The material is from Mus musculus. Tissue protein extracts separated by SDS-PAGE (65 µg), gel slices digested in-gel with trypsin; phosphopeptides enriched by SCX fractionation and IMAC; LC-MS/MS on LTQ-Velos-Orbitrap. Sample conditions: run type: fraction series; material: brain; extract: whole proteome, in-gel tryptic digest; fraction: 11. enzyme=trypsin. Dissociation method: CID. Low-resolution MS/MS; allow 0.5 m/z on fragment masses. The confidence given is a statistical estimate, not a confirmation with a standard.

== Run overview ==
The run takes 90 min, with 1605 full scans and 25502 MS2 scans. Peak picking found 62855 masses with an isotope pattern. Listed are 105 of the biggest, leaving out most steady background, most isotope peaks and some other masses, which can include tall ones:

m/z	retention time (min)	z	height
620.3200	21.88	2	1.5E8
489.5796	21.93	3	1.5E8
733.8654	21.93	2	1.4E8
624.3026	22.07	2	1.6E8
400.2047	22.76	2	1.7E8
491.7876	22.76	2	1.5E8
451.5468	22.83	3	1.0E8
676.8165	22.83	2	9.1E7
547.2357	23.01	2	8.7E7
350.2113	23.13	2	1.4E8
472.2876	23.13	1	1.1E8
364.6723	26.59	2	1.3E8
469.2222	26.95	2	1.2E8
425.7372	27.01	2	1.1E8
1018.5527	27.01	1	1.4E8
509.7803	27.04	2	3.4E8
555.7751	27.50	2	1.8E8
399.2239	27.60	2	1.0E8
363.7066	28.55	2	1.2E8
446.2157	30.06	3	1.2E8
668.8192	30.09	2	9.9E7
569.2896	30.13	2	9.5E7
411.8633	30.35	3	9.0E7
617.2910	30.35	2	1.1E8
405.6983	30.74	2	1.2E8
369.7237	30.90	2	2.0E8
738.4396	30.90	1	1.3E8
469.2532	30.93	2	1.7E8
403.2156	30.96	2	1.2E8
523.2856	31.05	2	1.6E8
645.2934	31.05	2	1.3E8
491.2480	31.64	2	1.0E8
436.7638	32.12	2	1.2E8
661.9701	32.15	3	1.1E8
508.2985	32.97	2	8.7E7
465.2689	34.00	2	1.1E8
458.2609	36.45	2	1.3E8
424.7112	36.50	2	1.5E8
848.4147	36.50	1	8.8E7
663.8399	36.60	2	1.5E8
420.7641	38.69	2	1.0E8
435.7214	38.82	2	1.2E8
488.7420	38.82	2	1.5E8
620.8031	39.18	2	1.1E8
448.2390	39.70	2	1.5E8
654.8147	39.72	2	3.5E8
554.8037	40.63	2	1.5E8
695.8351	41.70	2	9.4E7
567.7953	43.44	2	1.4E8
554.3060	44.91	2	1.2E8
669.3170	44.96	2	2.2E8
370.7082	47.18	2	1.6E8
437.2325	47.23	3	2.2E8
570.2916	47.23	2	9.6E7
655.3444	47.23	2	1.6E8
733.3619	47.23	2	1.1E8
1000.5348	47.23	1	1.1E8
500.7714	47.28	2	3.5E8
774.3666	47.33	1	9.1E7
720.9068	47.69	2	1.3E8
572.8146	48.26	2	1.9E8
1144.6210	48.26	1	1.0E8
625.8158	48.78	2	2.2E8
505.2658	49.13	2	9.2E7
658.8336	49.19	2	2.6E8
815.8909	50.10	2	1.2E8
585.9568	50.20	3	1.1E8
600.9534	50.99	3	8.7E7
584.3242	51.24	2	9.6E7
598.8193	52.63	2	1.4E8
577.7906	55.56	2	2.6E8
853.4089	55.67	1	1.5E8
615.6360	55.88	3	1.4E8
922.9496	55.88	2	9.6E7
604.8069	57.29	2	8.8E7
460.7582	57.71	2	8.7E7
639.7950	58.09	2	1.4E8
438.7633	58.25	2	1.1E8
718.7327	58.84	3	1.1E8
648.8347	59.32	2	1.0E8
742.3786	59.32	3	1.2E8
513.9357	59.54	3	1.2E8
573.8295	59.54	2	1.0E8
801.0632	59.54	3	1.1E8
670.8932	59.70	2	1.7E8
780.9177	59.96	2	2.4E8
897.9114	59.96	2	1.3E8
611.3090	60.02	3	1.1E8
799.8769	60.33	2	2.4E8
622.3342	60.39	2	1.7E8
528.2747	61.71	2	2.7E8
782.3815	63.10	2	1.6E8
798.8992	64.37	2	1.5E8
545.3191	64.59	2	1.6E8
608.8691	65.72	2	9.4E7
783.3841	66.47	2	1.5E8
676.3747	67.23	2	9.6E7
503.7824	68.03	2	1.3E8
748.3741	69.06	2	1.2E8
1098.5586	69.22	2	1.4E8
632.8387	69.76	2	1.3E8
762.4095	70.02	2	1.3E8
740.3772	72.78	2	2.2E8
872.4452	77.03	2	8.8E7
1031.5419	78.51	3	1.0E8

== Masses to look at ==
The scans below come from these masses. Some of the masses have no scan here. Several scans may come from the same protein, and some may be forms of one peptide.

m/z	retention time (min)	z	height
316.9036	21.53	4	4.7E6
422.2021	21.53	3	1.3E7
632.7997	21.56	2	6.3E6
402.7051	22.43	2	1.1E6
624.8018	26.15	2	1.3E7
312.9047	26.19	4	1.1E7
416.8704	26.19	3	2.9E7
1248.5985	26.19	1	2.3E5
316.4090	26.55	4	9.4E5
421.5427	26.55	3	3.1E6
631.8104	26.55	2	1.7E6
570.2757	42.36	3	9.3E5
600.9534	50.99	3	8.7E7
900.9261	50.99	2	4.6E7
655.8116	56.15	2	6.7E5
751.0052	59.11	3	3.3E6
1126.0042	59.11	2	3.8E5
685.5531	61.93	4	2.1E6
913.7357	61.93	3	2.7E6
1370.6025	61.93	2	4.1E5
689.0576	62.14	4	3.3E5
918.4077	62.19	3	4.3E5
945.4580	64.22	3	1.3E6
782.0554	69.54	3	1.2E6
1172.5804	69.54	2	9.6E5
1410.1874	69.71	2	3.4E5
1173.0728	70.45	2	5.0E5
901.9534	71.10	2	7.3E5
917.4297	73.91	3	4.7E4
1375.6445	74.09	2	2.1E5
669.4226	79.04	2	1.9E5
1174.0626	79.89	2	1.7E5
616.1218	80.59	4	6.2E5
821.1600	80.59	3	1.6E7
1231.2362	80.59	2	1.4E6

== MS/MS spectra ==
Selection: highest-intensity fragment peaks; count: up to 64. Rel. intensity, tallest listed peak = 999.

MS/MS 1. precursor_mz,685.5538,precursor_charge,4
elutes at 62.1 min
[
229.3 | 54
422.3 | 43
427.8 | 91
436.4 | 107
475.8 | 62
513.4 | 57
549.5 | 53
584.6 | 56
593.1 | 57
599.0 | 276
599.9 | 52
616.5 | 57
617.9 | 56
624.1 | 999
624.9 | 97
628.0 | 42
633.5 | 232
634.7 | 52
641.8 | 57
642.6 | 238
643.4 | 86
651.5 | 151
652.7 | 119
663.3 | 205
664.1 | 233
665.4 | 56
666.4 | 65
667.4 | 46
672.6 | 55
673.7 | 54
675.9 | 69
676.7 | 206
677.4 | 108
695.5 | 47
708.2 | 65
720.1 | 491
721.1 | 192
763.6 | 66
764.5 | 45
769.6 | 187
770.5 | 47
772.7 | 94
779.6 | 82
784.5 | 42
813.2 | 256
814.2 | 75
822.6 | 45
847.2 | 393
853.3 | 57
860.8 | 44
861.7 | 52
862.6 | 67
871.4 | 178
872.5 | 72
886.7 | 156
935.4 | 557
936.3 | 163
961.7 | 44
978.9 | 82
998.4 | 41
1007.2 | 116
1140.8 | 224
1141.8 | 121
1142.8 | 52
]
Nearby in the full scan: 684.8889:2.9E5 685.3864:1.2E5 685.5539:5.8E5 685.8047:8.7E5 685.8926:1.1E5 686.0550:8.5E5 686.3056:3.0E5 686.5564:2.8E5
Ranked matches:
  DHC(+57.02)QWGSPFSVIEYEC(+57.02)KPNETR	confident, 99%
Ions assigned:
m/z 624.1: y15+++
m/z 935.4: y15++
m/z 720.1: y11++
m/z 599.0: y9++
m/z 813.2: y13++
m/z 663.3: y10++
m/z 769.6: y12++
m/z 871.4: b7
m/z 886.7: y14++
m/z 651.5: b11++
m/z 1007.2: y17++
m/z 436.4: b7++
m/z 772.7: b13++
m/z 978.9: y16++
m/z 872.5: b7 isotope
m/z 853.3: b7-H2O

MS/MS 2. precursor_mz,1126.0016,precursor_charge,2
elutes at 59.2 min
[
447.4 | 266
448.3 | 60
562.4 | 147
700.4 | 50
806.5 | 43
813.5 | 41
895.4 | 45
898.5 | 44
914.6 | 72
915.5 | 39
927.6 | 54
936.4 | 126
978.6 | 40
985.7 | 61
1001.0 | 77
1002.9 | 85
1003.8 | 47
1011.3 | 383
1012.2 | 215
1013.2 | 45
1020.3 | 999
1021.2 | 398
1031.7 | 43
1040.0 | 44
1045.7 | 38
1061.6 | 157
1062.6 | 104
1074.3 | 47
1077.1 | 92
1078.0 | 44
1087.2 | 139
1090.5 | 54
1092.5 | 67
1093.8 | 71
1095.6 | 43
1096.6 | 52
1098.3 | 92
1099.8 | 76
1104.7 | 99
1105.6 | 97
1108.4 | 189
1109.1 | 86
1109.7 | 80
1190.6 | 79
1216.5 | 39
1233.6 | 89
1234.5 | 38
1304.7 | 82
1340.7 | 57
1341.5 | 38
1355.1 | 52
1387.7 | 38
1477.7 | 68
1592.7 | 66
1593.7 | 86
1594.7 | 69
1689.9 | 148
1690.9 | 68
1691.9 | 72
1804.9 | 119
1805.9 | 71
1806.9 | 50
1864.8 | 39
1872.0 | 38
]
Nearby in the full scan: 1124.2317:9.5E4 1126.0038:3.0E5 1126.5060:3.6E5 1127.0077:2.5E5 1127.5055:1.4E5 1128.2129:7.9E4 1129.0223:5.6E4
Ranked matches:
  VIPAFMC(+57.02)QAGDFTNHN(+0.98)GTGGR	probable, 85%
Ions assigned:
m/z 1020.3: y19++
m/z 447.4: y5
m/z 1061.6: y10
m/z 1689.9: b15
m/z 562.4: y6
m/z 1804.9: b16
m/z 1062.6: y10 isotope
m/z 1233.6: y12
m/z 1304.7: y13
m/z 1190.6: b11
m/z 914.6: y9
m/z 1805.9: b16 isotope
m/z 1690.9: b15 isotope
m/z 1592.7: y15
m/z 448.3: y5 isotope
m/z 813.5: y8
m/z 915.5: y9 isotope
m/z 1234.5: y12 isotope

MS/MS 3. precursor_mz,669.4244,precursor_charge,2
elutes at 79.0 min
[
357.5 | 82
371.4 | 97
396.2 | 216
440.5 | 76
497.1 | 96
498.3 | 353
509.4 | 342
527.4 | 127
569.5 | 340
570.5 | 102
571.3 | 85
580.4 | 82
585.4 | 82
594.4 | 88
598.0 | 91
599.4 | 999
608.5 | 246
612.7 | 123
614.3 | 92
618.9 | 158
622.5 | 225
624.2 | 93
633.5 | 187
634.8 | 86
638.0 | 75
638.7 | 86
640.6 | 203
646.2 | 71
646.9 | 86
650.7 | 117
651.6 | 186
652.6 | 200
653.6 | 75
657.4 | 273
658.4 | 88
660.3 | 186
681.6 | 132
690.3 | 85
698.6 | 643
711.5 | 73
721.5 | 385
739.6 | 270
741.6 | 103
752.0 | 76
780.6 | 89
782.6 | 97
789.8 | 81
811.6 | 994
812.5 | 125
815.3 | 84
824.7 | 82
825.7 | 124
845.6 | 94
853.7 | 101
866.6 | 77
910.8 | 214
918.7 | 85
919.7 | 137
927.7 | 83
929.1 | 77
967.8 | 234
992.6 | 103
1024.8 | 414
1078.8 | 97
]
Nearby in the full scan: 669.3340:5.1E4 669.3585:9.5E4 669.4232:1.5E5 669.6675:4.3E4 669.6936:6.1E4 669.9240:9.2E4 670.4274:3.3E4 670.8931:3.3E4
Ranked matches:
  ISIGGVLVPLELK	confident, 99%
Ions assigned:
m/z 599.4: y5
m/z 811.6: y7
m/z 698.6: y6
m/z 1024.8: y10
m/z 721.5: b8-H2O
m/z 509.4: b6-H2O
m/z 569.5: y11++
m/z 739.6: b8
m/z 967.8: y9
m/z 622.5: b7-H2O
m/z 910.8: y8
m/z 640.6: b7
m/z 527.4: b6
m/z 812.5: y7 isotope
m/z 1078.8: b11
m/z 371.4: b4
m/z 711.5: a8

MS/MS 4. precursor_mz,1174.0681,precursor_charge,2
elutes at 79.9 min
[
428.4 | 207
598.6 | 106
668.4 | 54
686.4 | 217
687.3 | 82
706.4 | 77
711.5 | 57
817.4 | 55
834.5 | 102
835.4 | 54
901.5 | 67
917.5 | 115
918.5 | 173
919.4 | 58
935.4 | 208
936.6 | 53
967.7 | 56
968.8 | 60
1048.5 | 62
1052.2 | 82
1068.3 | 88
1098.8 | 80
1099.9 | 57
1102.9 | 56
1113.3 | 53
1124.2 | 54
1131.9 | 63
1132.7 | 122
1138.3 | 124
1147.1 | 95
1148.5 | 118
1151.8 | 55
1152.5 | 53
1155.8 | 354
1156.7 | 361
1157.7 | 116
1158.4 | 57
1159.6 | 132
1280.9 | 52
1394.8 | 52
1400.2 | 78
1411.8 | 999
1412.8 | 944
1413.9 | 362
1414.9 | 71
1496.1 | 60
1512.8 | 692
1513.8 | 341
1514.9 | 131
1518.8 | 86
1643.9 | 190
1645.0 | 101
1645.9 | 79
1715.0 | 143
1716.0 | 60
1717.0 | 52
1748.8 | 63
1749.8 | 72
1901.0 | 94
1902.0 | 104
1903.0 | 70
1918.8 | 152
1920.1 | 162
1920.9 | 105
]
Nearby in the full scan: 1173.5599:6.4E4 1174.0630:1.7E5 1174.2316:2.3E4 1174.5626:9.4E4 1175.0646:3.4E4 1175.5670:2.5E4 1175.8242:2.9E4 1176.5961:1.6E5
Ranked matches: no reliable match

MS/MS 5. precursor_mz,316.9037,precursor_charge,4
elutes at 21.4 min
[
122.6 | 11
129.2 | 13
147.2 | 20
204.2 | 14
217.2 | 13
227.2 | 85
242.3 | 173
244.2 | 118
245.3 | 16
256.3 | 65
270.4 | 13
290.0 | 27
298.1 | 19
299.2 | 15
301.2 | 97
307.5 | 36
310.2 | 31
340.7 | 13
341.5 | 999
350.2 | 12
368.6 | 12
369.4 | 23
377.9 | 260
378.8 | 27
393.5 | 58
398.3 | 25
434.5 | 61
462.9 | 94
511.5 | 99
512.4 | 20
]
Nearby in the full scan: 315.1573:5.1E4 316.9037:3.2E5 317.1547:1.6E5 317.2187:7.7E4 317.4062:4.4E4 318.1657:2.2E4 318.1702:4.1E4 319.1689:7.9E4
Ranked matches:
  SRPGLC(+57.02)HM(+15.99)YK	confident, 99%
Ions assigned:
m/z 341.5: y8+++
m/z 377.9: y5++
m/z 244.2: b2
m/z 511.5: y8++ or b5
m/z 462.9: y7++
m/z 227.2: b2-NH3
m/z 256.3: b5++
m/z 434.5: y6++
m/z 310.2: y2
m/z 398.3: b4
m/z 147.2: y1

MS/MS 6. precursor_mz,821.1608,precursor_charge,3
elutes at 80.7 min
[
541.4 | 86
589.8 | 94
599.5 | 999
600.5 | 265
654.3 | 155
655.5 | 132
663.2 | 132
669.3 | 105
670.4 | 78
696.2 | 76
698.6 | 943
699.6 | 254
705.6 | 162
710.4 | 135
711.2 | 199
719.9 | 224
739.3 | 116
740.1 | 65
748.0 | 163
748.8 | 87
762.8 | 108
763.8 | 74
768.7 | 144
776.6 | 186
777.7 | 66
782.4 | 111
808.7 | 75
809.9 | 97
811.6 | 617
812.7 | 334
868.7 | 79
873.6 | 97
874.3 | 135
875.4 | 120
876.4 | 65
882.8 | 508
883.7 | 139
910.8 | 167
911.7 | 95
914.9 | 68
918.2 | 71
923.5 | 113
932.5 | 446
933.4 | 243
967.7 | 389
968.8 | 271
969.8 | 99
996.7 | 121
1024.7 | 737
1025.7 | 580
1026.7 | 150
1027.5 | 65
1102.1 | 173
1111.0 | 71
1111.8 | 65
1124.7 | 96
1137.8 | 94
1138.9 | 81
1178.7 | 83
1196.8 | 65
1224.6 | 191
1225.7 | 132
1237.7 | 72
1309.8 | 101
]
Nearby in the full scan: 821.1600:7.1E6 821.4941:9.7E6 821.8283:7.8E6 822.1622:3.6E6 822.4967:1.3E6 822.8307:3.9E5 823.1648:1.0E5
Relative to scan 3, the neutral mass is about 1123.63 Da heavier. Shared peaks include that scan's y5, y6, y7, y8, y9 and y10.
Ranked matches:
  IKPTTLQVENISIGGVLVPLELK	confident, 99%
Ions assigned:
m/z 599.5: y5
m/z 698.6: y6
m/z 1024.7: y10
m/z 811.6: y7
m/z 1025.7: y10 isotope
m/z 882.8: b17++
m/z 932.5: b18++
m/z 967.7: y9
m/z 812.7: y7 isotope
m/z 968.8: y9 isotope
m/z 600.5: y5 isotope
m/z 699.6: y6 isotope
m/z 776.6: b15++
m/z 910.8: y8
m/z 748.0: b14++
m/z 663.2: b12++
m/z 873.6: b17-H2O++
m/z 1124.7: b10
m/z 911.7: y8 isotope
m/z 1137.8: y11
m/z 541.4: b5
m/z 1138.9: y11 isotope
m/z 1237.7: b11
m/z 1111.0: y21++

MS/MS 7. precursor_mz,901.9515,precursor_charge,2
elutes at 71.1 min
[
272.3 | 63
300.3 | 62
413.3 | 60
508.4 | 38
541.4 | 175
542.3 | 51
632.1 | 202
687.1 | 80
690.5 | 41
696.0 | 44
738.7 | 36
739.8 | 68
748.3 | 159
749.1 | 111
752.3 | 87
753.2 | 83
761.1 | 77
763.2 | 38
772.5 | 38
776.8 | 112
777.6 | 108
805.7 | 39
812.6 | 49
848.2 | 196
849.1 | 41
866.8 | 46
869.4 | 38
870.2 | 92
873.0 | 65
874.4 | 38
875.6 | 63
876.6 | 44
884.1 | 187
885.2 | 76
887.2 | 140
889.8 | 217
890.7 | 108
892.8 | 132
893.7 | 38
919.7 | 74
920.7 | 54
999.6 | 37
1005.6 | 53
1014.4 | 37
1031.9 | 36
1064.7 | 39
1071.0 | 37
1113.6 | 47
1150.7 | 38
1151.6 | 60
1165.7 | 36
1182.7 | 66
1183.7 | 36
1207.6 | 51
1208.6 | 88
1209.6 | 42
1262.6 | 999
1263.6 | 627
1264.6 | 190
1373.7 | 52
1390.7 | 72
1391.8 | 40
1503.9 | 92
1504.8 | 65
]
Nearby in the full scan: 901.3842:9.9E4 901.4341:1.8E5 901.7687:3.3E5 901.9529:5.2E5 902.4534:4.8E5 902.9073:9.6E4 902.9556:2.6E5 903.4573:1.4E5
Ranked matches:
  WILQPC(+57.02)SLDDVDTLK	confident, 98%
Ions assigned:
m/z 1262.6: y11
m/z 1263.6: y11 isotope
m/z 632.1: y11++
m/z 541.4: b4
m/z 892.8: p-H2O++
m/z 1503.9: y13
m/z 752.3: y13++
m/z 687.1: y12-H2O++
m/z 1390.7: y12
m/z 1504.8: y13 isotope
m/z 272.3: a2
m/z 300.3: b2
m/z 413.3: b3
m/z 1005.6: y9
m/z 1373.7: y12-NH3
m/z 542.3: b4 isotope
m/z 1113.6: b9
m/z 696.0: y12++
m/z 690.5: y6
m/z 1391.8: y12 isotope

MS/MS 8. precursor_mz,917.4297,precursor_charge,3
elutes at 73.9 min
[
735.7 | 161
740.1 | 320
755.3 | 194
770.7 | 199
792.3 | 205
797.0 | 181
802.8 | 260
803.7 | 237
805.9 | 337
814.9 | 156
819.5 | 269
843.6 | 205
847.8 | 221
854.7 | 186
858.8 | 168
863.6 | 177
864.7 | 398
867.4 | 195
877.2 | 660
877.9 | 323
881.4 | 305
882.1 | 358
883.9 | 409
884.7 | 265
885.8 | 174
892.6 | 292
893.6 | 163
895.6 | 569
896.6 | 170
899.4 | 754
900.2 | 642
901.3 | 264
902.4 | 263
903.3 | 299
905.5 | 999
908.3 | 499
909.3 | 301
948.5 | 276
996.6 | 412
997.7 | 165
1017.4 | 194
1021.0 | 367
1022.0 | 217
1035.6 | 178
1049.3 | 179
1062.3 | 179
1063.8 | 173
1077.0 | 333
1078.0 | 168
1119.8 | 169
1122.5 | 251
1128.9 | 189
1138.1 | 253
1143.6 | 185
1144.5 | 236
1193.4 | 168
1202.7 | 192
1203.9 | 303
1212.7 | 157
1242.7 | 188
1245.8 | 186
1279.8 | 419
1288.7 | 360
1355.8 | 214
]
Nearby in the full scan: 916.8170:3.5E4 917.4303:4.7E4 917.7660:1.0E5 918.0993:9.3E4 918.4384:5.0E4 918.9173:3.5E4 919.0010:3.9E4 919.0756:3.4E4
Ranked matches:
  YYQGSQGVIFVLDSASSEDDLETAR	confident, 99%
Ions assigned:
m/z 1279.8: b24-H2O++
m/z 996.6: b9
m/z 1288.7: b24++
m/z 1077.0: y20++
m/z 877.9: y16++
m/z 948.5: y8
m/z 819.5: y7
m/z 1138.1: b21++
m/z 1122.5: y10
m/z 1355.8: b12
m/z 755.3: y14++
m/z 1202.7: b22++
m/z 1242.7: b11
m/z 1143.6: b10
m/z 1035.6: y9
m/z 858.8: b16++
m/z 997.7: b9 isotope
m/z 1212.7: y23++
m/z 814.9: b15++

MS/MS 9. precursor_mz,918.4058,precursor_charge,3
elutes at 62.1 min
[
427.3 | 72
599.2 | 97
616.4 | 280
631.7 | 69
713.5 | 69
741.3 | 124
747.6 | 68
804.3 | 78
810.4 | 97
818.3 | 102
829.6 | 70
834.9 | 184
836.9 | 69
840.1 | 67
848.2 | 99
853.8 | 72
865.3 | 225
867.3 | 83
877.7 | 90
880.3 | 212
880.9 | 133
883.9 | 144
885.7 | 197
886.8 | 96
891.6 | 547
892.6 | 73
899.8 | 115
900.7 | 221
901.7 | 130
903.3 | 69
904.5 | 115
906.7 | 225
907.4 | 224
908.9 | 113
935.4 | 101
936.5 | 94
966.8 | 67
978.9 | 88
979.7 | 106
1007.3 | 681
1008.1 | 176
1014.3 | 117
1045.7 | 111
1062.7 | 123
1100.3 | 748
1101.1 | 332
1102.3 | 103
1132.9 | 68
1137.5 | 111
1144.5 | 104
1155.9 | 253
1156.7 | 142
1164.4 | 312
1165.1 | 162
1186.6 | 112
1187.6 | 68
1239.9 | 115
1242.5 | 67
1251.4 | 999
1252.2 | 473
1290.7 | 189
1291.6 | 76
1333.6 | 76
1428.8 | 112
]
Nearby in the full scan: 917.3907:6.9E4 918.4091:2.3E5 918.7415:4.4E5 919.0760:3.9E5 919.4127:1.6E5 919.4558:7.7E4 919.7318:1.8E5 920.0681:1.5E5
Against scan 1, the neutral mass is about 14.01 Da heavier. Recurring here: that scan's y15++, y16++ and y17++.
Ranked matches:
  DHC(+71.04)QWGSPFSVIEYEC(+57.02)KPNETR	probable, 90%
Ions assigned:
m/z 1251.4: y20++
m/z 1100.3: y18++
m/z 1007.3: y17++
m/z 1164.4: y19++
m/z 616.4: y5
m/z 880.3: y21+++
m/z 741.3: b5
m/z 904.5: y7
m/z 1239.9: b20++
m/z 1428.8: b12
m/z 935.4: y15++
m/z 877.7: y14-H2O++
m/z 978.9: y16++
m/z 427.3: b3

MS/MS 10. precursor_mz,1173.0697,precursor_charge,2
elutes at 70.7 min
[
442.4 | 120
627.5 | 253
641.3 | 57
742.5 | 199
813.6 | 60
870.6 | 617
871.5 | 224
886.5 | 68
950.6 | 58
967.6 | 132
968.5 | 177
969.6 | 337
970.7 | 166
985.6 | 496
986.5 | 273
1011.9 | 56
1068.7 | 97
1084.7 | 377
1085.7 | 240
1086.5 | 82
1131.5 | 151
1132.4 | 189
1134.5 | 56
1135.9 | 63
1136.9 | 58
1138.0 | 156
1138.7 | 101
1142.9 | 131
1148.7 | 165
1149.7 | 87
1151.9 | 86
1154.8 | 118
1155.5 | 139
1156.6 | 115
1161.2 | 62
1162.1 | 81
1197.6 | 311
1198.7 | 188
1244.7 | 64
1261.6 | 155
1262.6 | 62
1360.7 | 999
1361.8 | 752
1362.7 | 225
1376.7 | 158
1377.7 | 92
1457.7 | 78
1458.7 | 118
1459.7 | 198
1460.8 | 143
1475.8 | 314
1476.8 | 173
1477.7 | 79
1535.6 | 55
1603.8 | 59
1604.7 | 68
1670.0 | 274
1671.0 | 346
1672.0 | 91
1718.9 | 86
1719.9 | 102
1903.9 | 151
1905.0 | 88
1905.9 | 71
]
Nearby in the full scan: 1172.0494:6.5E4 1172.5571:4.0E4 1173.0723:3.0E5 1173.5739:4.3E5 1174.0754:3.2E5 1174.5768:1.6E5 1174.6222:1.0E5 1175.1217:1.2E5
Ranked matches:
  GANSSSGN(+0.98)PLVYLDVGADGQPLGR	possible, 45%
  GAN(+0.98)SSSGNPLVYLDVGADGQPLGR	possible, 40%
The doubt is over which residue is modified.
Ions assigned, taking the likeliest candidate:
m/z 1360.7: y13
m/z 1361.8: y13 isotope
m/z 870.6: y9
m/z 985.6: b11
m/z 1084.7: y11
m/z 1671.0: y16 isotope
m/z 969.6: y10
m/z 1475.8: b15
m/z 1197.6: y12
m/z 1670.0: y16
m/z 986.5: b11 isotope
m/z 627.5: y6
m/z 1085.7: y11 isotope
m/z 871.5: y9 isotope
m/z 742.5: y7
m/z 1198.7: y12 isotope
m/z 968.5: b11-NH3
m/z 1476.8: b15 isotope
m/z 970.7: y10 isotope
m/z 1148.7: b12
m/z 1376.7: b14
m/z 1261.6: b13
m/z 1903.9: b20
m/z 967.6: b11-H2O
m/z 442.4: y4
m/z 1719.9: b18 isotope
m/z 1377.7: b14 isotope
m/z 1905.0: b20 isotope
m/z 1149.7: b12 isotope
m/z 1718.9: b18
m/z 1457.7: b15-H2O
m/z 886.5: b10
m/z 1604.7: b17 isotope
m/z 1244.7: b13-NH3
m/z 1262.6: b13 isotope
m/z 813.6: y8
m/z 1603.8: b17

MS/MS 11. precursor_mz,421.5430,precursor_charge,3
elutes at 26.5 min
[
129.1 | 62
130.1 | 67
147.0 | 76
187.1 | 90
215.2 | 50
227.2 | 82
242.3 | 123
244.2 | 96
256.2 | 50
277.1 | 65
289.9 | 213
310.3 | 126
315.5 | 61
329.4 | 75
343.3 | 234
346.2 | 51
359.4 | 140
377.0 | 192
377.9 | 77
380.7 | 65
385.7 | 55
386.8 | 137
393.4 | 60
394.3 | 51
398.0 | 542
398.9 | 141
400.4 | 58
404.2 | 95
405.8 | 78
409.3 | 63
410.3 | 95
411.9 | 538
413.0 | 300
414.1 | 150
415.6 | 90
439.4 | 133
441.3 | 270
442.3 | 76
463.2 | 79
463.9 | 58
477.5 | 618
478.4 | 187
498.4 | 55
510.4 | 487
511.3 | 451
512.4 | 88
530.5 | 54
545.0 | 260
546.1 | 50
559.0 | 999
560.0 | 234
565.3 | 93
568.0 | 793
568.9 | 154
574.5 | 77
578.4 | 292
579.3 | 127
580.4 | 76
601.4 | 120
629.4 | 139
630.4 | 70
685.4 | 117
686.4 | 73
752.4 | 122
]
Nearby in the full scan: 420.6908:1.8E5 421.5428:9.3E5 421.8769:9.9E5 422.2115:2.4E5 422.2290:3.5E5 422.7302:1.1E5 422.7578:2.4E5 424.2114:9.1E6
Compared with scan 5, this peptide measures about 1.98 Da lighter. The peaks in common include scan 5's b2, b5++ and y2.
Ranked matches:
  SRPGLC(+71.04)HMYK	probable, 90%
Ions assigned:
m/z 559.0: b9++
m/z 477.5: b8++
m/z 411.9: b7++
m/z 510.4: y8++
m/z 578.4: y4
m/z 441.3: y3
m/z 343.3: b6++
m/z 377.0: y5++
m/z 579.3: y4 isotope
m/z 310.3: y2
m/z 752.4: y5
m/z 685.4: b6
m/z 244.2: b2
m/z 415.6: p-H2O+++
m/z 227.2: b2-NH3
m/z 442.3: y3 isotope
m/z 130.1: y1-NH3
m/z 256.2: b5++

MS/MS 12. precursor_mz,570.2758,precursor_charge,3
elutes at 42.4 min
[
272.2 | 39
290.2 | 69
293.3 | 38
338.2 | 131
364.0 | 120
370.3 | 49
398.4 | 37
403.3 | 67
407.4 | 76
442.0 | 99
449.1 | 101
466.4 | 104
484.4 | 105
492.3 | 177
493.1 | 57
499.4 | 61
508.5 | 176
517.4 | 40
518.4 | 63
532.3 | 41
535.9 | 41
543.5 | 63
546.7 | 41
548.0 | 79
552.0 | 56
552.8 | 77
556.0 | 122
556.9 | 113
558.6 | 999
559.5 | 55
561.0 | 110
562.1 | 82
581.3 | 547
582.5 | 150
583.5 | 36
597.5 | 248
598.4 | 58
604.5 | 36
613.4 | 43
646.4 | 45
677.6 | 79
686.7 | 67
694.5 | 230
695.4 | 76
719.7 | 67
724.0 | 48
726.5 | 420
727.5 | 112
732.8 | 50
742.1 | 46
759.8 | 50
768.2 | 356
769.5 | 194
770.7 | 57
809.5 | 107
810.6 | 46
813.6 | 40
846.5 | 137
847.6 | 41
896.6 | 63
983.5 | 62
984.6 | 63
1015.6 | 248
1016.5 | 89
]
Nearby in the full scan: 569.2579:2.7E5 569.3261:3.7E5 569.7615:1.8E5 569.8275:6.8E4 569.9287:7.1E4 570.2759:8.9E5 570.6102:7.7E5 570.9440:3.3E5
Ranked matches: unassigned

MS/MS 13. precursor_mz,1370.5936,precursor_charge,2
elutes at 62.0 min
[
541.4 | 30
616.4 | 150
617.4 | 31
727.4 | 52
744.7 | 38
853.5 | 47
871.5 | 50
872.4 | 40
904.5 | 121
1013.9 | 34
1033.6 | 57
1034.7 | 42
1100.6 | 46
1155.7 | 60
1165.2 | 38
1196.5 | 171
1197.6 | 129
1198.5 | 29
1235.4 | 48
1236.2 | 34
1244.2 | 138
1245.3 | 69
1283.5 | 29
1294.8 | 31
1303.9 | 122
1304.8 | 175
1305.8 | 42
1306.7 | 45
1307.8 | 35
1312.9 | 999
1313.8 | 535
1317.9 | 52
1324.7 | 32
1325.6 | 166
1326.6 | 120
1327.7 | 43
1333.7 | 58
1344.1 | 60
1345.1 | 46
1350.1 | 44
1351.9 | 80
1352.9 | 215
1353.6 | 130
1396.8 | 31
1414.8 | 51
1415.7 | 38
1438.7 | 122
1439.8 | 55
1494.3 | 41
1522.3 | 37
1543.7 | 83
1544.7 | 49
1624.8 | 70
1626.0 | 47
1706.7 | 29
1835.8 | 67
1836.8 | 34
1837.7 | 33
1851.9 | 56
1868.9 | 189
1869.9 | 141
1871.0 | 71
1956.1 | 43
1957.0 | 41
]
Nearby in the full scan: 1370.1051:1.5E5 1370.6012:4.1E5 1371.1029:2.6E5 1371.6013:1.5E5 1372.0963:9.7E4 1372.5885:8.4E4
Ranked matches:
  DHC(+57.02)QWGSPFSVIEYEC(+57.02)KPNETR as its M+1 isotope	unlikely, 30%
  DHC(+57.02)QWGSPFSVIEYEC(+57.02)KPN(+0.98)ETR	unlikely, 5%
A deamidated peptide is hard to tell from a heavier isotope of the unmodified one.
Ions assigned, taking the likeliest candidate:
m/z 1312.9: y21++
m/z 1868.9: y15
m/z 1196.5: y9
m/z 1325.6: y10
m/z 616.4: y5
m/z 1869.9: y15 isotope
m/z 1244.2: y20++
m/z 1197.6: y9 isotope
m/z 1303.9: y21-H2O++
m/z 1438.7: y11
m/z 904.5: y7
m/z 1326.6: y10 isotope
m/z 1543.7: b13
m/z 1624.8: y13
m/z 1835.8: b15
m/z 1033.6: y8
m/z 1851.9: y15-NH3
m/z 1439.8: y11 isotope
m/z 1414.8: b12
m/z 871.5: b7
m/z 1544.7: b13 isotope
m/z 853.5: b7-H2O
m/z 1626.0: y13 isotope
m/z 1034.7: y8 isotope
m/z 1415.7: b12 isotope
m/z 1836.8: b15 isotope
m/z 1396.8: b12-H2O
m/z 617.4: y5 isotope
m/z 1706.7: b14
m/z 1283.5: b11-H2O

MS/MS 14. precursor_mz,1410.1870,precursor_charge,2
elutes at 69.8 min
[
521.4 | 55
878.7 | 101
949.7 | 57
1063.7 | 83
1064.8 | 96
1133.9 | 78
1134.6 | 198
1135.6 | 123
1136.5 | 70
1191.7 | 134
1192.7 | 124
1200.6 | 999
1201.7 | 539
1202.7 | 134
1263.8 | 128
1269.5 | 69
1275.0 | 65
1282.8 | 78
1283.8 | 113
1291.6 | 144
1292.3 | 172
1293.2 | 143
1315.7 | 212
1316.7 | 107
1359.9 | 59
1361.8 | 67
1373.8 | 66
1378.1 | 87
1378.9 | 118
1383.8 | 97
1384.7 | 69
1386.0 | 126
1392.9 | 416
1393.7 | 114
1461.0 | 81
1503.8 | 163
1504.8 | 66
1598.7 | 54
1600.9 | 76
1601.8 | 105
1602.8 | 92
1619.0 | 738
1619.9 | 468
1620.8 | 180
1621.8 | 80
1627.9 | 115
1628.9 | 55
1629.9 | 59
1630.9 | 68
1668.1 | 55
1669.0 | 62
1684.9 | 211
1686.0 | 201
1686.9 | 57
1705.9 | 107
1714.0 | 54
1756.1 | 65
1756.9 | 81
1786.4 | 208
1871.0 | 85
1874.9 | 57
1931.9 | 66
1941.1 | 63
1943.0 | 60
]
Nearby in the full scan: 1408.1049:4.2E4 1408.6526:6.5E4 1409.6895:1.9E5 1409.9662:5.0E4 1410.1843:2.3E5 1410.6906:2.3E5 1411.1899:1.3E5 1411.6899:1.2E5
Ranked matches:
  HVGPGVLSMANAGPNTN(+0.98)GSQFFIC(+57.02)TIK as its M+1 isotope	probable, 85%
Ions assigned:
m/z 1200.6: y10
m/z 1619.0: b17
m/z 1201.7: y10 isotope
m/z 1619.9: b17 isotope
m/z 1315.7: y11
m/z 1684.9: y15
m/z 1686.0: y15 isotope
m/z 1134.6: b12
m/z 1503.8: b16
m/z 1291.6: y25++
m/z 1191.7: b13
m/z 1192.7: b13 isotope
m/z 1135.6: b12 isotope
m/z 1627.9: y14
m/z 1316.7: y11 isotope
m/z 1601.8: b17-NH3
m/z 878.7: b9 or y16++
m/z 1602.8: b17-NH3 isotope
m/z 1063.7: b11
m/z 1756.9: y16 isotope
m/z 1282.8: y25-H2O++
m/z 1600.9: b17-H2O
m/z 1504.8: b16 isotope
m/z 1756.1: y16
m/z 1941.1: y18
m/z 949.7: b10
m/z 521.4: y4
m/z 1628.9: y14 isotope

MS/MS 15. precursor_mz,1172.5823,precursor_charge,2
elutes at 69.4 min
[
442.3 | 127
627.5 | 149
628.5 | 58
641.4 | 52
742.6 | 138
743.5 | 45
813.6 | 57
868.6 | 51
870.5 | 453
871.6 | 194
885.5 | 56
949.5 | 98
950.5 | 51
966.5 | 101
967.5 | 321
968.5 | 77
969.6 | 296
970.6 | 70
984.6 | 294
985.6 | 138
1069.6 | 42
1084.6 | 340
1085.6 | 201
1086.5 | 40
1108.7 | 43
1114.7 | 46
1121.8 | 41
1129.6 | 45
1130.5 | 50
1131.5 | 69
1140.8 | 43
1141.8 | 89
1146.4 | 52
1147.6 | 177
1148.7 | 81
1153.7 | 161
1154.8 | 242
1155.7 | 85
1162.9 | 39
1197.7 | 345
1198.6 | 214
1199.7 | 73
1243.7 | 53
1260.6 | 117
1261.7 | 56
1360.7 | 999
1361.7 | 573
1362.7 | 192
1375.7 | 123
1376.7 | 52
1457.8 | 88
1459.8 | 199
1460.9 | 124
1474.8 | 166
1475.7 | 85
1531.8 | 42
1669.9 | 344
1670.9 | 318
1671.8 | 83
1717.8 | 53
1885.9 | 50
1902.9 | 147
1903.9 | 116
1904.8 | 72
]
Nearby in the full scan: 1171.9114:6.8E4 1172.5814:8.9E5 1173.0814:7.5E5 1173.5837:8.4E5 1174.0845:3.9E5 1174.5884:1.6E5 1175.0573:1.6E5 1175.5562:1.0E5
Ranked matches:
  GANSSSGNPLVYLDVGADGQPLGR	confident, 99%
Ions assigned:
m/z 1360.7: y13
m/z 1361.7: y13 isotope
m/z 870.5: y9
m/z 1197.7: y12
m/z 1669.9: y16
m/z 1084.6: y11
m/z 967.5: b11-NH3
m/z 1670.9: y16 isotope
m/z 969.6: y10
m/z 984.6: b11
m/z 1198.6: y12 isotope
m/z 1085.6: y11 isotope
m/z 1459.8: y14
m/z 871.6: y9 isotope
m/z 1147.6: b12
m/z 1474.8: b15
m/z 627.5: y6
m/z 1902.9: b20
m/z 985.6: b11 isotope
m/z 742.6: y7
m/z 442.3: y4
m/z 1460.9: y14 isotope
m/z 1375.7: b14
m/z 1260.6: b13
m/z 1903.9: b20 isotope
m/z 966.5: b11-H2O
m/z 1457.8: b15-NH3
m/z 1475.7: b15 isotope
m/z 1148.7: b12 isotope
m/z 968.5: b11-NH3 isotope
m/z 970.6: y10 isotope
m/z 628.5: y6 isotope
m/z 813.6: y8
m/z 885.5: b10
m/z 1261.7: b13 isotope
m/z 1243.7: b13-NH3
m/z 1717.8: b18
m/z 1376.7: b14 isotope
m/z 868.6: b10-NH3
m/z 1885.9: b20-NH3
m/z 1130.5: b12-NH3
m/z 1129.6: b12-H2O
m/z 743.5: y7 isotope
m/z 1108.7: y22++
m/z 1531.8: b16

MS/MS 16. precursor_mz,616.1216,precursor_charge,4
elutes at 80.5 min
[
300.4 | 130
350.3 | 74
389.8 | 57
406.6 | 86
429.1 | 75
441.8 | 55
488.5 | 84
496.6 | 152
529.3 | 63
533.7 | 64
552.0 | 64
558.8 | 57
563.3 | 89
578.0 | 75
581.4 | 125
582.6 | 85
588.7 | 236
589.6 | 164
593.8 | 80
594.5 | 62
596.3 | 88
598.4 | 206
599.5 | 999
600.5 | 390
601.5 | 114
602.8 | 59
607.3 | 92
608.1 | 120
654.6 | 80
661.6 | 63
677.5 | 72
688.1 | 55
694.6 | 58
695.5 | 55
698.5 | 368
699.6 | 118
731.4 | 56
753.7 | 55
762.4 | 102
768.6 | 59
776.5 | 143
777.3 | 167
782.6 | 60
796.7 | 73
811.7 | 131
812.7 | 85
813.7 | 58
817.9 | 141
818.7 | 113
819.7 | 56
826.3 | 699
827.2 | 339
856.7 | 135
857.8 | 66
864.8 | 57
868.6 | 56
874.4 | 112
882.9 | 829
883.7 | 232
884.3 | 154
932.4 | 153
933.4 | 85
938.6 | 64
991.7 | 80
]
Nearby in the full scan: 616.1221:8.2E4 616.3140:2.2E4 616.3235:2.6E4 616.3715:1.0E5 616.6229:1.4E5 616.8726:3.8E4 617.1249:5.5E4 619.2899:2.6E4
The same neutral mass as scan 6, at another charge and at about the same time. Shared peaks include that scan's b15++, b17++, b18++, y5, y6 and y7.
Ranked matches:
  IKPTTLQVENISIGGVLVPLELK	probable, 90%
Ions assigned:
m/z 599.5: y5
m/z 882.9: b17++
m/z 826.3: b16++
m/z 600.5: y5 isotope
m/z 698.5: y6
m/z 932.4: b18++
m/z 776.5: b15++
m/z 811.7: y7
m/z 300.4: y5++
m/z 581.4: y5-H2O
m/z 699.6: y6 isotope
m/z 406.6: y7++
m/z 812.7: y7 isotope
m/z 782.6: b7

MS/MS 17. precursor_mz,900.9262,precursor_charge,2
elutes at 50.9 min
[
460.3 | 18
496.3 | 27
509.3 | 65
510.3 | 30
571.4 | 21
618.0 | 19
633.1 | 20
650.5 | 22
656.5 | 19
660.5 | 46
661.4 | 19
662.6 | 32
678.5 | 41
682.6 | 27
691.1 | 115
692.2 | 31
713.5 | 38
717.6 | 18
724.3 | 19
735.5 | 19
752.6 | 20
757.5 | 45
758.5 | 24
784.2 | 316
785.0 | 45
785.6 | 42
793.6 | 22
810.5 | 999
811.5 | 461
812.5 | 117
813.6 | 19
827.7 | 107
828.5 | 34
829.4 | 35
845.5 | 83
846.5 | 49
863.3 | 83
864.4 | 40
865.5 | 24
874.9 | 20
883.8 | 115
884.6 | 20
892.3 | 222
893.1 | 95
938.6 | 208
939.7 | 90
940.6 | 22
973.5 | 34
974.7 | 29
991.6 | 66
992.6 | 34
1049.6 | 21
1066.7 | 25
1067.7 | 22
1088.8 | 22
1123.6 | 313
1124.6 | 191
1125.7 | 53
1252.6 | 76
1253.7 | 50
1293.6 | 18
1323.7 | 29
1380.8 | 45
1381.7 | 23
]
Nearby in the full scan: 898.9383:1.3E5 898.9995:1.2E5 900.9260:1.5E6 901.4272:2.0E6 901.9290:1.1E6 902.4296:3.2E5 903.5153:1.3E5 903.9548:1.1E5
Ranked matches:
  FSWGAEGQKPGFGYGGR	confident, 99%
Ions assigned:
m/z 810.5: y8
m/z 811.5: y8 isotope
m/z 784.2: y15++
m/z 1123.6: y11
m/z 938.6: y9
m/z 1124.6: y11 isotope
m/z 691.1: y14++
m/z 827.7: y16++
m/z 939.7: y9 isotope
m/z 863.3: b8
m/z 845.5: b8-H2O
m/z 1252.6: y12
m/z 991.6: b9
m/z 509.3: y5
m/z 1253.7: y12 isotope
m/z 660.5: b6-H2O
m/z 1380.8: y14
m/z 678.5: b6
m/z 864.4: b8 isotope
m/z 713.5: y7
m/z 992.6: b9 isotope
m/z 973.5: b9-H2O
m/z 1323.7: y13
m/z 1066.7: y10
m/z 1381.7: y14 isotope
m/z 1049.6: y10-NH3
m/z 661.4: b6-H2O isotope
m/z 460.3: b4-H2O

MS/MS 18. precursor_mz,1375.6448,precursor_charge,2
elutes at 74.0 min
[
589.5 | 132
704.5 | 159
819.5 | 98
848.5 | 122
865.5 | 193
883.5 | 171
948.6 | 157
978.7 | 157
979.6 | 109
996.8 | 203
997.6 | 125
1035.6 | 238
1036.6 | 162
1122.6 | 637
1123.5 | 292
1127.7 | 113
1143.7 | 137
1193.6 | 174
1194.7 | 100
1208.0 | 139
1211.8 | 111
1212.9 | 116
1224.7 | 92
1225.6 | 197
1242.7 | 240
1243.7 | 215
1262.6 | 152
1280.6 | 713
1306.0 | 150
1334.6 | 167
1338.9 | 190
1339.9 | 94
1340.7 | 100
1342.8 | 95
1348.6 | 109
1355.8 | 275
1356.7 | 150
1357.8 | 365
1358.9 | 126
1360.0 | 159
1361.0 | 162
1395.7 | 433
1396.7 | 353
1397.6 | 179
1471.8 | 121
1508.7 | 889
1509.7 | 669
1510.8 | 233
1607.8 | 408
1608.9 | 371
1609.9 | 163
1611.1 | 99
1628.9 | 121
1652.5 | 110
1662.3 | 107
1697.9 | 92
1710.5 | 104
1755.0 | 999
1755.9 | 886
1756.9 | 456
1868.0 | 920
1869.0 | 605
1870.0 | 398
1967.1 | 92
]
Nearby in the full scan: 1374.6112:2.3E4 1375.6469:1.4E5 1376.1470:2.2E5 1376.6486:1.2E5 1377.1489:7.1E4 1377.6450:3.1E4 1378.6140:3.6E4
The same neutral mass as scan 8, at another charge and at about the same time. Recurring here: scan 8's b10, b11, b12, y7, y8, y9, y10 and y23++.
Ranked matches:
  YYQGSQGVIFVLDSASSEDDLETAR	confident, 99%
Ions assigned:
m/z 1755.0: y16
m/z 1868.0: y17
m/z 1508.7: y14
m/z 1755.9: y16 isotope
m/z 1280.6: y12
m/z 1509.7: y14 isotope
m/z 1122.6: y10
m/z 1869.0: y17 isotope
m/z 1395.7: y13
m/z 1607.8: y15
m/z 1608.9: y15 isotope
m/z 1396.7: y13 isotope
m/z 1123.5: y10 isotope
m/z 1355.8: b12
m/z 1242.7: b11
m/z 1035.6: y9
m/z 1243.7: b11 isotope
m/z 1225.6: b11-NH3
m/z 865.5: b8-H2O
m/z 1193.6: y11
m/z 883.5: b8
m/z 1036.6: y9 isotope
m/z 704.5: y6
m/z 978.7: b9-H2O
m/z 948.6: y8
m/z 1262.6: y12-H2O
m/z 1356.7: b12 isotope
m/z 1143.7: b10
m/z 589.5: y5
m/z 1628.9: b15
m/z 1212.9: y23++
m/z 1194.7: y11 isotope
m/z 819.5: y7
m/z 1697.9: b16-H2O
m/z 1224.7: b11-H2O
m/z 1967.1: y18

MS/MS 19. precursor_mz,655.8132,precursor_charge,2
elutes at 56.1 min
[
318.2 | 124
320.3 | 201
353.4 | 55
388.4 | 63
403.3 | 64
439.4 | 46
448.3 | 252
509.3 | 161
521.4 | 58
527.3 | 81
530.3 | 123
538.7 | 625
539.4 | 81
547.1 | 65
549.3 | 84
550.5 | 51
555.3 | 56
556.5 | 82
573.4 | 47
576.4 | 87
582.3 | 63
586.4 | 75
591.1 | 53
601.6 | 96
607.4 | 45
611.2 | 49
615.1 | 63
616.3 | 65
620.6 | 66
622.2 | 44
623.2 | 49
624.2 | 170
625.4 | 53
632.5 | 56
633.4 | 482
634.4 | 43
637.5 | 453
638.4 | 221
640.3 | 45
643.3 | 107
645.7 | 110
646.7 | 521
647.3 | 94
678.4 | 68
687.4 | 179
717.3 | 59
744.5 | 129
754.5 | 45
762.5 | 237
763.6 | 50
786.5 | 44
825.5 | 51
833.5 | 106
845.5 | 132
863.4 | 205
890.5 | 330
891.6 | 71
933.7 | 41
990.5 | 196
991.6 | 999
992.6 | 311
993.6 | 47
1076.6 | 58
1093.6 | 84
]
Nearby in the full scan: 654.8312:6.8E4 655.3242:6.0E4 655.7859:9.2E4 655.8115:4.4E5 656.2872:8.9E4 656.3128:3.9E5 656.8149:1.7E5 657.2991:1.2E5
Against scan 17, the neutral mass is about 490.23 Da lighter. The peaks in common include that scan's b6, b8 and b9. Shifted by that mass: scan 17's y8 to 320.3 (y3 here), y9 to 448.3 (y4 here), y10 to 576.4 (y5 here), y11 to 633.4 (y6 here), y12 to 762.5 (y7 here).
Ranked matches:
  FSWGAEGQKPGF	confident, 99%
Ions assigned:
m/z 991.6: b9
m/z 538.7: y10++
m/z 646.7: p-H2O++
m/z 633.4: y6
m/z 890.5: y9
m/z 992.6: b9 isotope
m/z 448.3: y4
m/z 762.5: y7
m/z 863.4: b8
m/z 320.3: y3
m/z 845.5: b8-H2O
m/z 744.5: y7-H2O
m/z 833.5: y8
m/z 576.4: y5
m/z 549.3: b5
m/z 891.6: y9 isotope
m/z 678.4: b6
m/z 616.3: y6-NH3
m/z 403.3: b3-H2O
m/z 717.3: b7-H2O
m/z 521.4: a5
m/z 1076.6: y10
m/z 763.6: y7 isotope
m/z 634.4: y6 isotope

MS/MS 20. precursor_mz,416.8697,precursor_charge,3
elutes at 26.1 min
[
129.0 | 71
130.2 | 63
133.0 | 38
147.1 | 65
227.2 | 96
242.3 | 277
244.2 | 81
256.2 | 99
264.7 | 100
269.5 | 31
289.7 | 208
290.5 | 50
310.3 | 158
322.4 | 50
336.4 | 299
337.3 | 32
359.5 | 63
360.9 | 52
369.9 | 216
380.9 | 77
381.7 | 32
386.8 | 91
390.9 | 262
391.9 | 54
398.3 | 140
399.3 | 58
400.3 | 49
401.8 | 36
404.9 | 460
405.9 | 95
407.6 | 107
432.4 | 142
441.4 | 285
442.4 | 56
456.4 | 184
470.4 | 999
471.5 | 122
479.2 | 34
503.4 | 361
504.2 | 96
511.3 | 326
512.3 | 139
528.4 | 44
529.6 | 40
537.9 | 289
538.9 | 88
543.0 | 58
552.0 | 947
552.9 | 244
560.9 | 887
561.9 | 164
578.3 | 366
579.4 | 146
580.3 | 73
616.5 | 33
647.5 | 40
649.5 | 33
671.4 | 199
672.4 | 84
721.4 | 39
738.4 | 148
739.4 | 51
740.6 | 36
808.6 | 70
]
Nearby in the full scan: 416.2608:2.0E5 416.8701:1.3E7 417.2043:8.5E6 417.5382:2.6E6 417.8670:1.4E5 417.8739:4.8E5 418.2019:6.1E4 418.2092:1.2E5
Against scan 11, this peptide measures about 14.02 Da lighter. Recurring here: that scan's b2, b5++, y2, y3 and y4. Moved by the same mass, divided by the ion's charge: scan 11's b6 to 671.4, b6++ to 336.4, b7++ to 404.9, b8++ to 470.4, b9++ to 552.0.
Ranked matches:
  SRPGLC(+57.02)HMYK	confident, 99%
Ions assigned:
m/z 470.4: b8++
m/z 552.0: b9++
m/z 404.9: b7++
m/z 578.3: y4
m/z 503.4: y8++
m/z 511.3: b5
m/z 336.4: b6++
m/z 441.4: y3
m/z 369.9: y5++
m/z 289.7: y4++
m/z 671.4: b6
m/z 310.3: y2
m/z 738.4: y5
m/z 579.4: y4 isotope
m/z 398.3: b4
m/z 512.3: b5 isotope
m/z 256.2: b5++
m/z 227.2: b2-NH3
m/z 672.4: b6 isotope
m/z 244.2: b2
m/z 808.6: b7
m/z 147.1: y1
m/z 442.4: y3 isotope
m/z 739.4: y5 isotope

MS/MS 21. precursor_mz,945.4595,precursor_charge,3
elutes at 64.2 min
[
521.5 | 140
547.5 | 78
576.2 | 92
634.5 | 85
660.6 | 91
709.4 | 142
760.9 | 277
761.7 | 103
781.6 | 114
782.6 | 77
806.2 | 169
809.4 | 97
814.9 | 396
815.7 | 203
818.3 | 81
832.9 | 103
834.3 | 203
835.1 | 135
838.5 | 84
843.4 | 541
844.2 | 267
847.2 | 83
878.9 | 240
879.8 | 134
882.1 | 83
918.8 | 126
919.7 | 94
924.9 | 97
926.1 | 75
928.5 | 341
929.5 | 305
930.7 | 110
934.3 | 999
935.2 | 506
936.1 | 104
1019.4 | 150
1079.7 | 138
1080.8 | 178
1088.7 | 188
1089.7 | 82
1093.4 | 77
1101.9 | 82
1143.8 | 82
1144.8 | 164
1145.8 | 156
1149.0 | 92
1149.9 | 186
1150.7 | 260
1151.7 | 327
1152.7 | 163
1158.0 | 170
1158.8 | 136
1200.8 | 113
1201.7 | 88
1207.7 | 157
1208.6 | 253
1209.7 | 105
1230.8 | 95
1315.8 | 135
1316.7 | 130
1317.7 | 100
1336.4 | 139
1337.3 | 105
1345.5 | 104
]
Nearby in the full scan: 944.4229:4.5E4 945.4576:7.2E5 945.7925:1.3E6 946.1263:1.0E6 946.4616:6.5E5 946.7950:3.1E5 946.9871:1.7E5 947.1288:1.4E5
Ranked matches:
  HVGPGVLSM(+15.99)ANAGPNTN(+0.98)GSQFFIC(+57.02)TIK	likely, 75%
  HVGPGVLSM(+15.99)AN(+0.98)AGPNTNGSQFFIC(+57.02)TIK	unlikely, 10%
  HVGPGVLSM(+15.99)ANAGPN(+0.98)TNGSQFFIC(+57.02)TIK	unlikely, 5%
The doubt is over which residue is modified.
Ions assigned, taking the likeliest candidate:
m/z 843.4: y15++
m/z 928.5: y7
m/z 1150.7: b12
m/z 1158.0: b23++
m/z 1144.8: y21++
m/z 1207.7: b13
m/z 521.5: y4
m/z 1079.7: b11
m/z 1315.8: y11
m/z 1316.7: y11 isotope
m/z 781.6: y6
m/z 1200.8: y10
m/z 660.6: b7
m/z 1201.7: y10 isotope
m/z 634.5: y5
m/z 1143.8: y9
m/z 818.3: b17++
m/z 547.5: b6

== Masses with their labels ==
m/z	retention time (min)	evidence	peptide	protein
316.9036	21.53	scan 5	SRPGLC(+57.02)HM(+15.99)YK	Mbp
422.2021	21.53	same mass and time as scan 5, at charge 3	SRPGLC(+57.02)HM(+15.99)YK	Mbp
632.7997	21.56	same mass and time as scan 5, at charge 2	SRPGLC(+57.02)HM(+15.99)YK	Mbp
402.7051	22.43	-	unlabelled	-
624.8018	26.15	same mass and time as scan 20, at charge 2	SRPGLC(+57.02)HMYK	Mbp
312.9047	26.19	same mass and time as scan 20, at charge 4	SRPGLC(+57.02)HMYK	Mbp
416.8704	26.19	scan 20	SRPGLC(+57.02)HMYK	Mbp
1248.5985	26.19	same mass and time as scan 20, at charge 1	SRPGLC(+57.02)HMYK	Mbp
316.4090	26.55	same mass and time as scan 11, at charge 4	SRPGLC(+71.04)HMYK	Mbp
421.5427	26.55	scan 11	SRPGLC(+71.04)HMYK	Mbp
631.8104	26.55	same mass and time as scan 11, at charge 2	SRPGLC(+71.04)HMYK	Mbp
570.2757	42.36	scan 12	unlabelled	-
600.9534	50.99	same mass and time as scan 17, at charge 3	FSWGAEGQKPGFGYGGR	Mbp (or a close relative)
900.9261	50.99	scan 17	FSWGAEGQKPGFGYGGR	Mbp (or a close relative)
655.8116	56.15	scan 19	FSWGAEGQKPGF	Mbp (or a close relative)
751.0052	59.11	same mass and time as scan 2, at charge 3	VIPAFMC(+57.02)QAGDFTNHN(+0.98)GTGGR	Ppif
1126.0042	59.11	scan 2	VIPAFMC(+57.02)QAGDFTNHN(+0.98)GTGGR	Ppif
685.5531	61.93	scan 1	DHC(+57.02)QWGSPFSVIEYEC(+57.02)KPNETR	Cnrip1
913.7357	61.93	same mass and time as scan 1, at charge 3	DHC(+57.02)QWGSPFSVIEYEC(+57.02)KPNETR	Cnrip1
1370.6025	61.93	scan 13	DHC(+57.02)QWGSPFSVIEYEC(+57.02)KPNETR as its M+1 isotope (only a guess)	Cnrip1, if the peptide is right
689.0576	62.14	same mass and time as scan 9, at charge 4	DHC(+71.04)QWGSPFSVIEYEC(+57.02)KPNETR	Cnrip1
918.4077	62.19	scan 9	DHC(+71.04)QWGSPFSVIEYEC(+57.02)KPNETR	Cnrip1
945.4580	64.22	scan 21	HVGPGVLSM(+15.99)ANAGPNTN(+0.98)GSQFFIC(+57.02)TIK (site uncertain)	Ppif
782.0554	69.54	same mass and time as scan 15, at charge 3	GANSSSGNPLVYLDVGADGQPLGR	Ppif
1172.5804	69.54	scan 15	GANSSSGNPLVYLDVGADGQPLGR	Ppif
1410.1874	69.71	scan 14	HVGPGVLSMANAGPNTN(+0.98)GSQFFIC(+57.02)TIK as its M+1 isotope	Ppif
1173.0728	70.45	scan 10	GANSSSGN(+0.98)PLVYLDVGADGQPLGR (site uncertain)	Ppif
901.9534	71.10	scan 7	WILQPC(+57.02)SLDDVDTLK	Arl15
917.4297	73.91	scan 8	YYQGSQGVIFVLDSASSEDDLETAR	Arl15
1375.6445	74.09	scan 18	YYQGSQGVIFVLDSASSEDDLETAR	Arl15
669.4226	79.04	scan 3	ISIGGVLVPLELK	Cnrip1
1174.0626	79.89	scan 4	unlabelled	-
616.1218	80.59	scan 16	IKPTTLQVENISIGGVLVPLELK	Cnrip1
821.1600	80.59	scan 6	IKPTTLQVENISIGGVLVPLELK	Cnrip1
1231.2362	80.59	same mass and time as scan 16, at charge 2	IKPTTLQVENISIGGVLVPLELK	Cnrip1

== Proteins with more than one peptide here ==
- Scans 1, 3, 6, 9 and 16: 3 peptides of CB1 cannabinoid receptor-interacting protein 1 (Cnrip1, Q5M8N0). These scans cover residues 52-74 and 132-153 of its 164 residues. Scan 13 may belong here too.
- Scans 2, 10, 14, 15 and 21: 3 peptides of Peptidyl-prolyl cis-trans isomerase F, mitochondrial (Ppif, Q99KR7). These scans cover residues 37-60, 97-117 and 133-159 of its 206 residues.
- Scans 5, 11, 17, 19 and 20: 3 peptides of Isoform 4 of Myelin basic protein (Mbp, P04370-4). These scans cover residues 74-83 and 138-154 of its 195 residues. 2 of the peptides could also come from a close relative.
- Scans 7, 8 and 18: 2 peptides of ADP-ribosylation factor-like protein 15 (Arl15, Q8BGR6). These scans cover residues 96-120 and 170-184 of its 204 residues.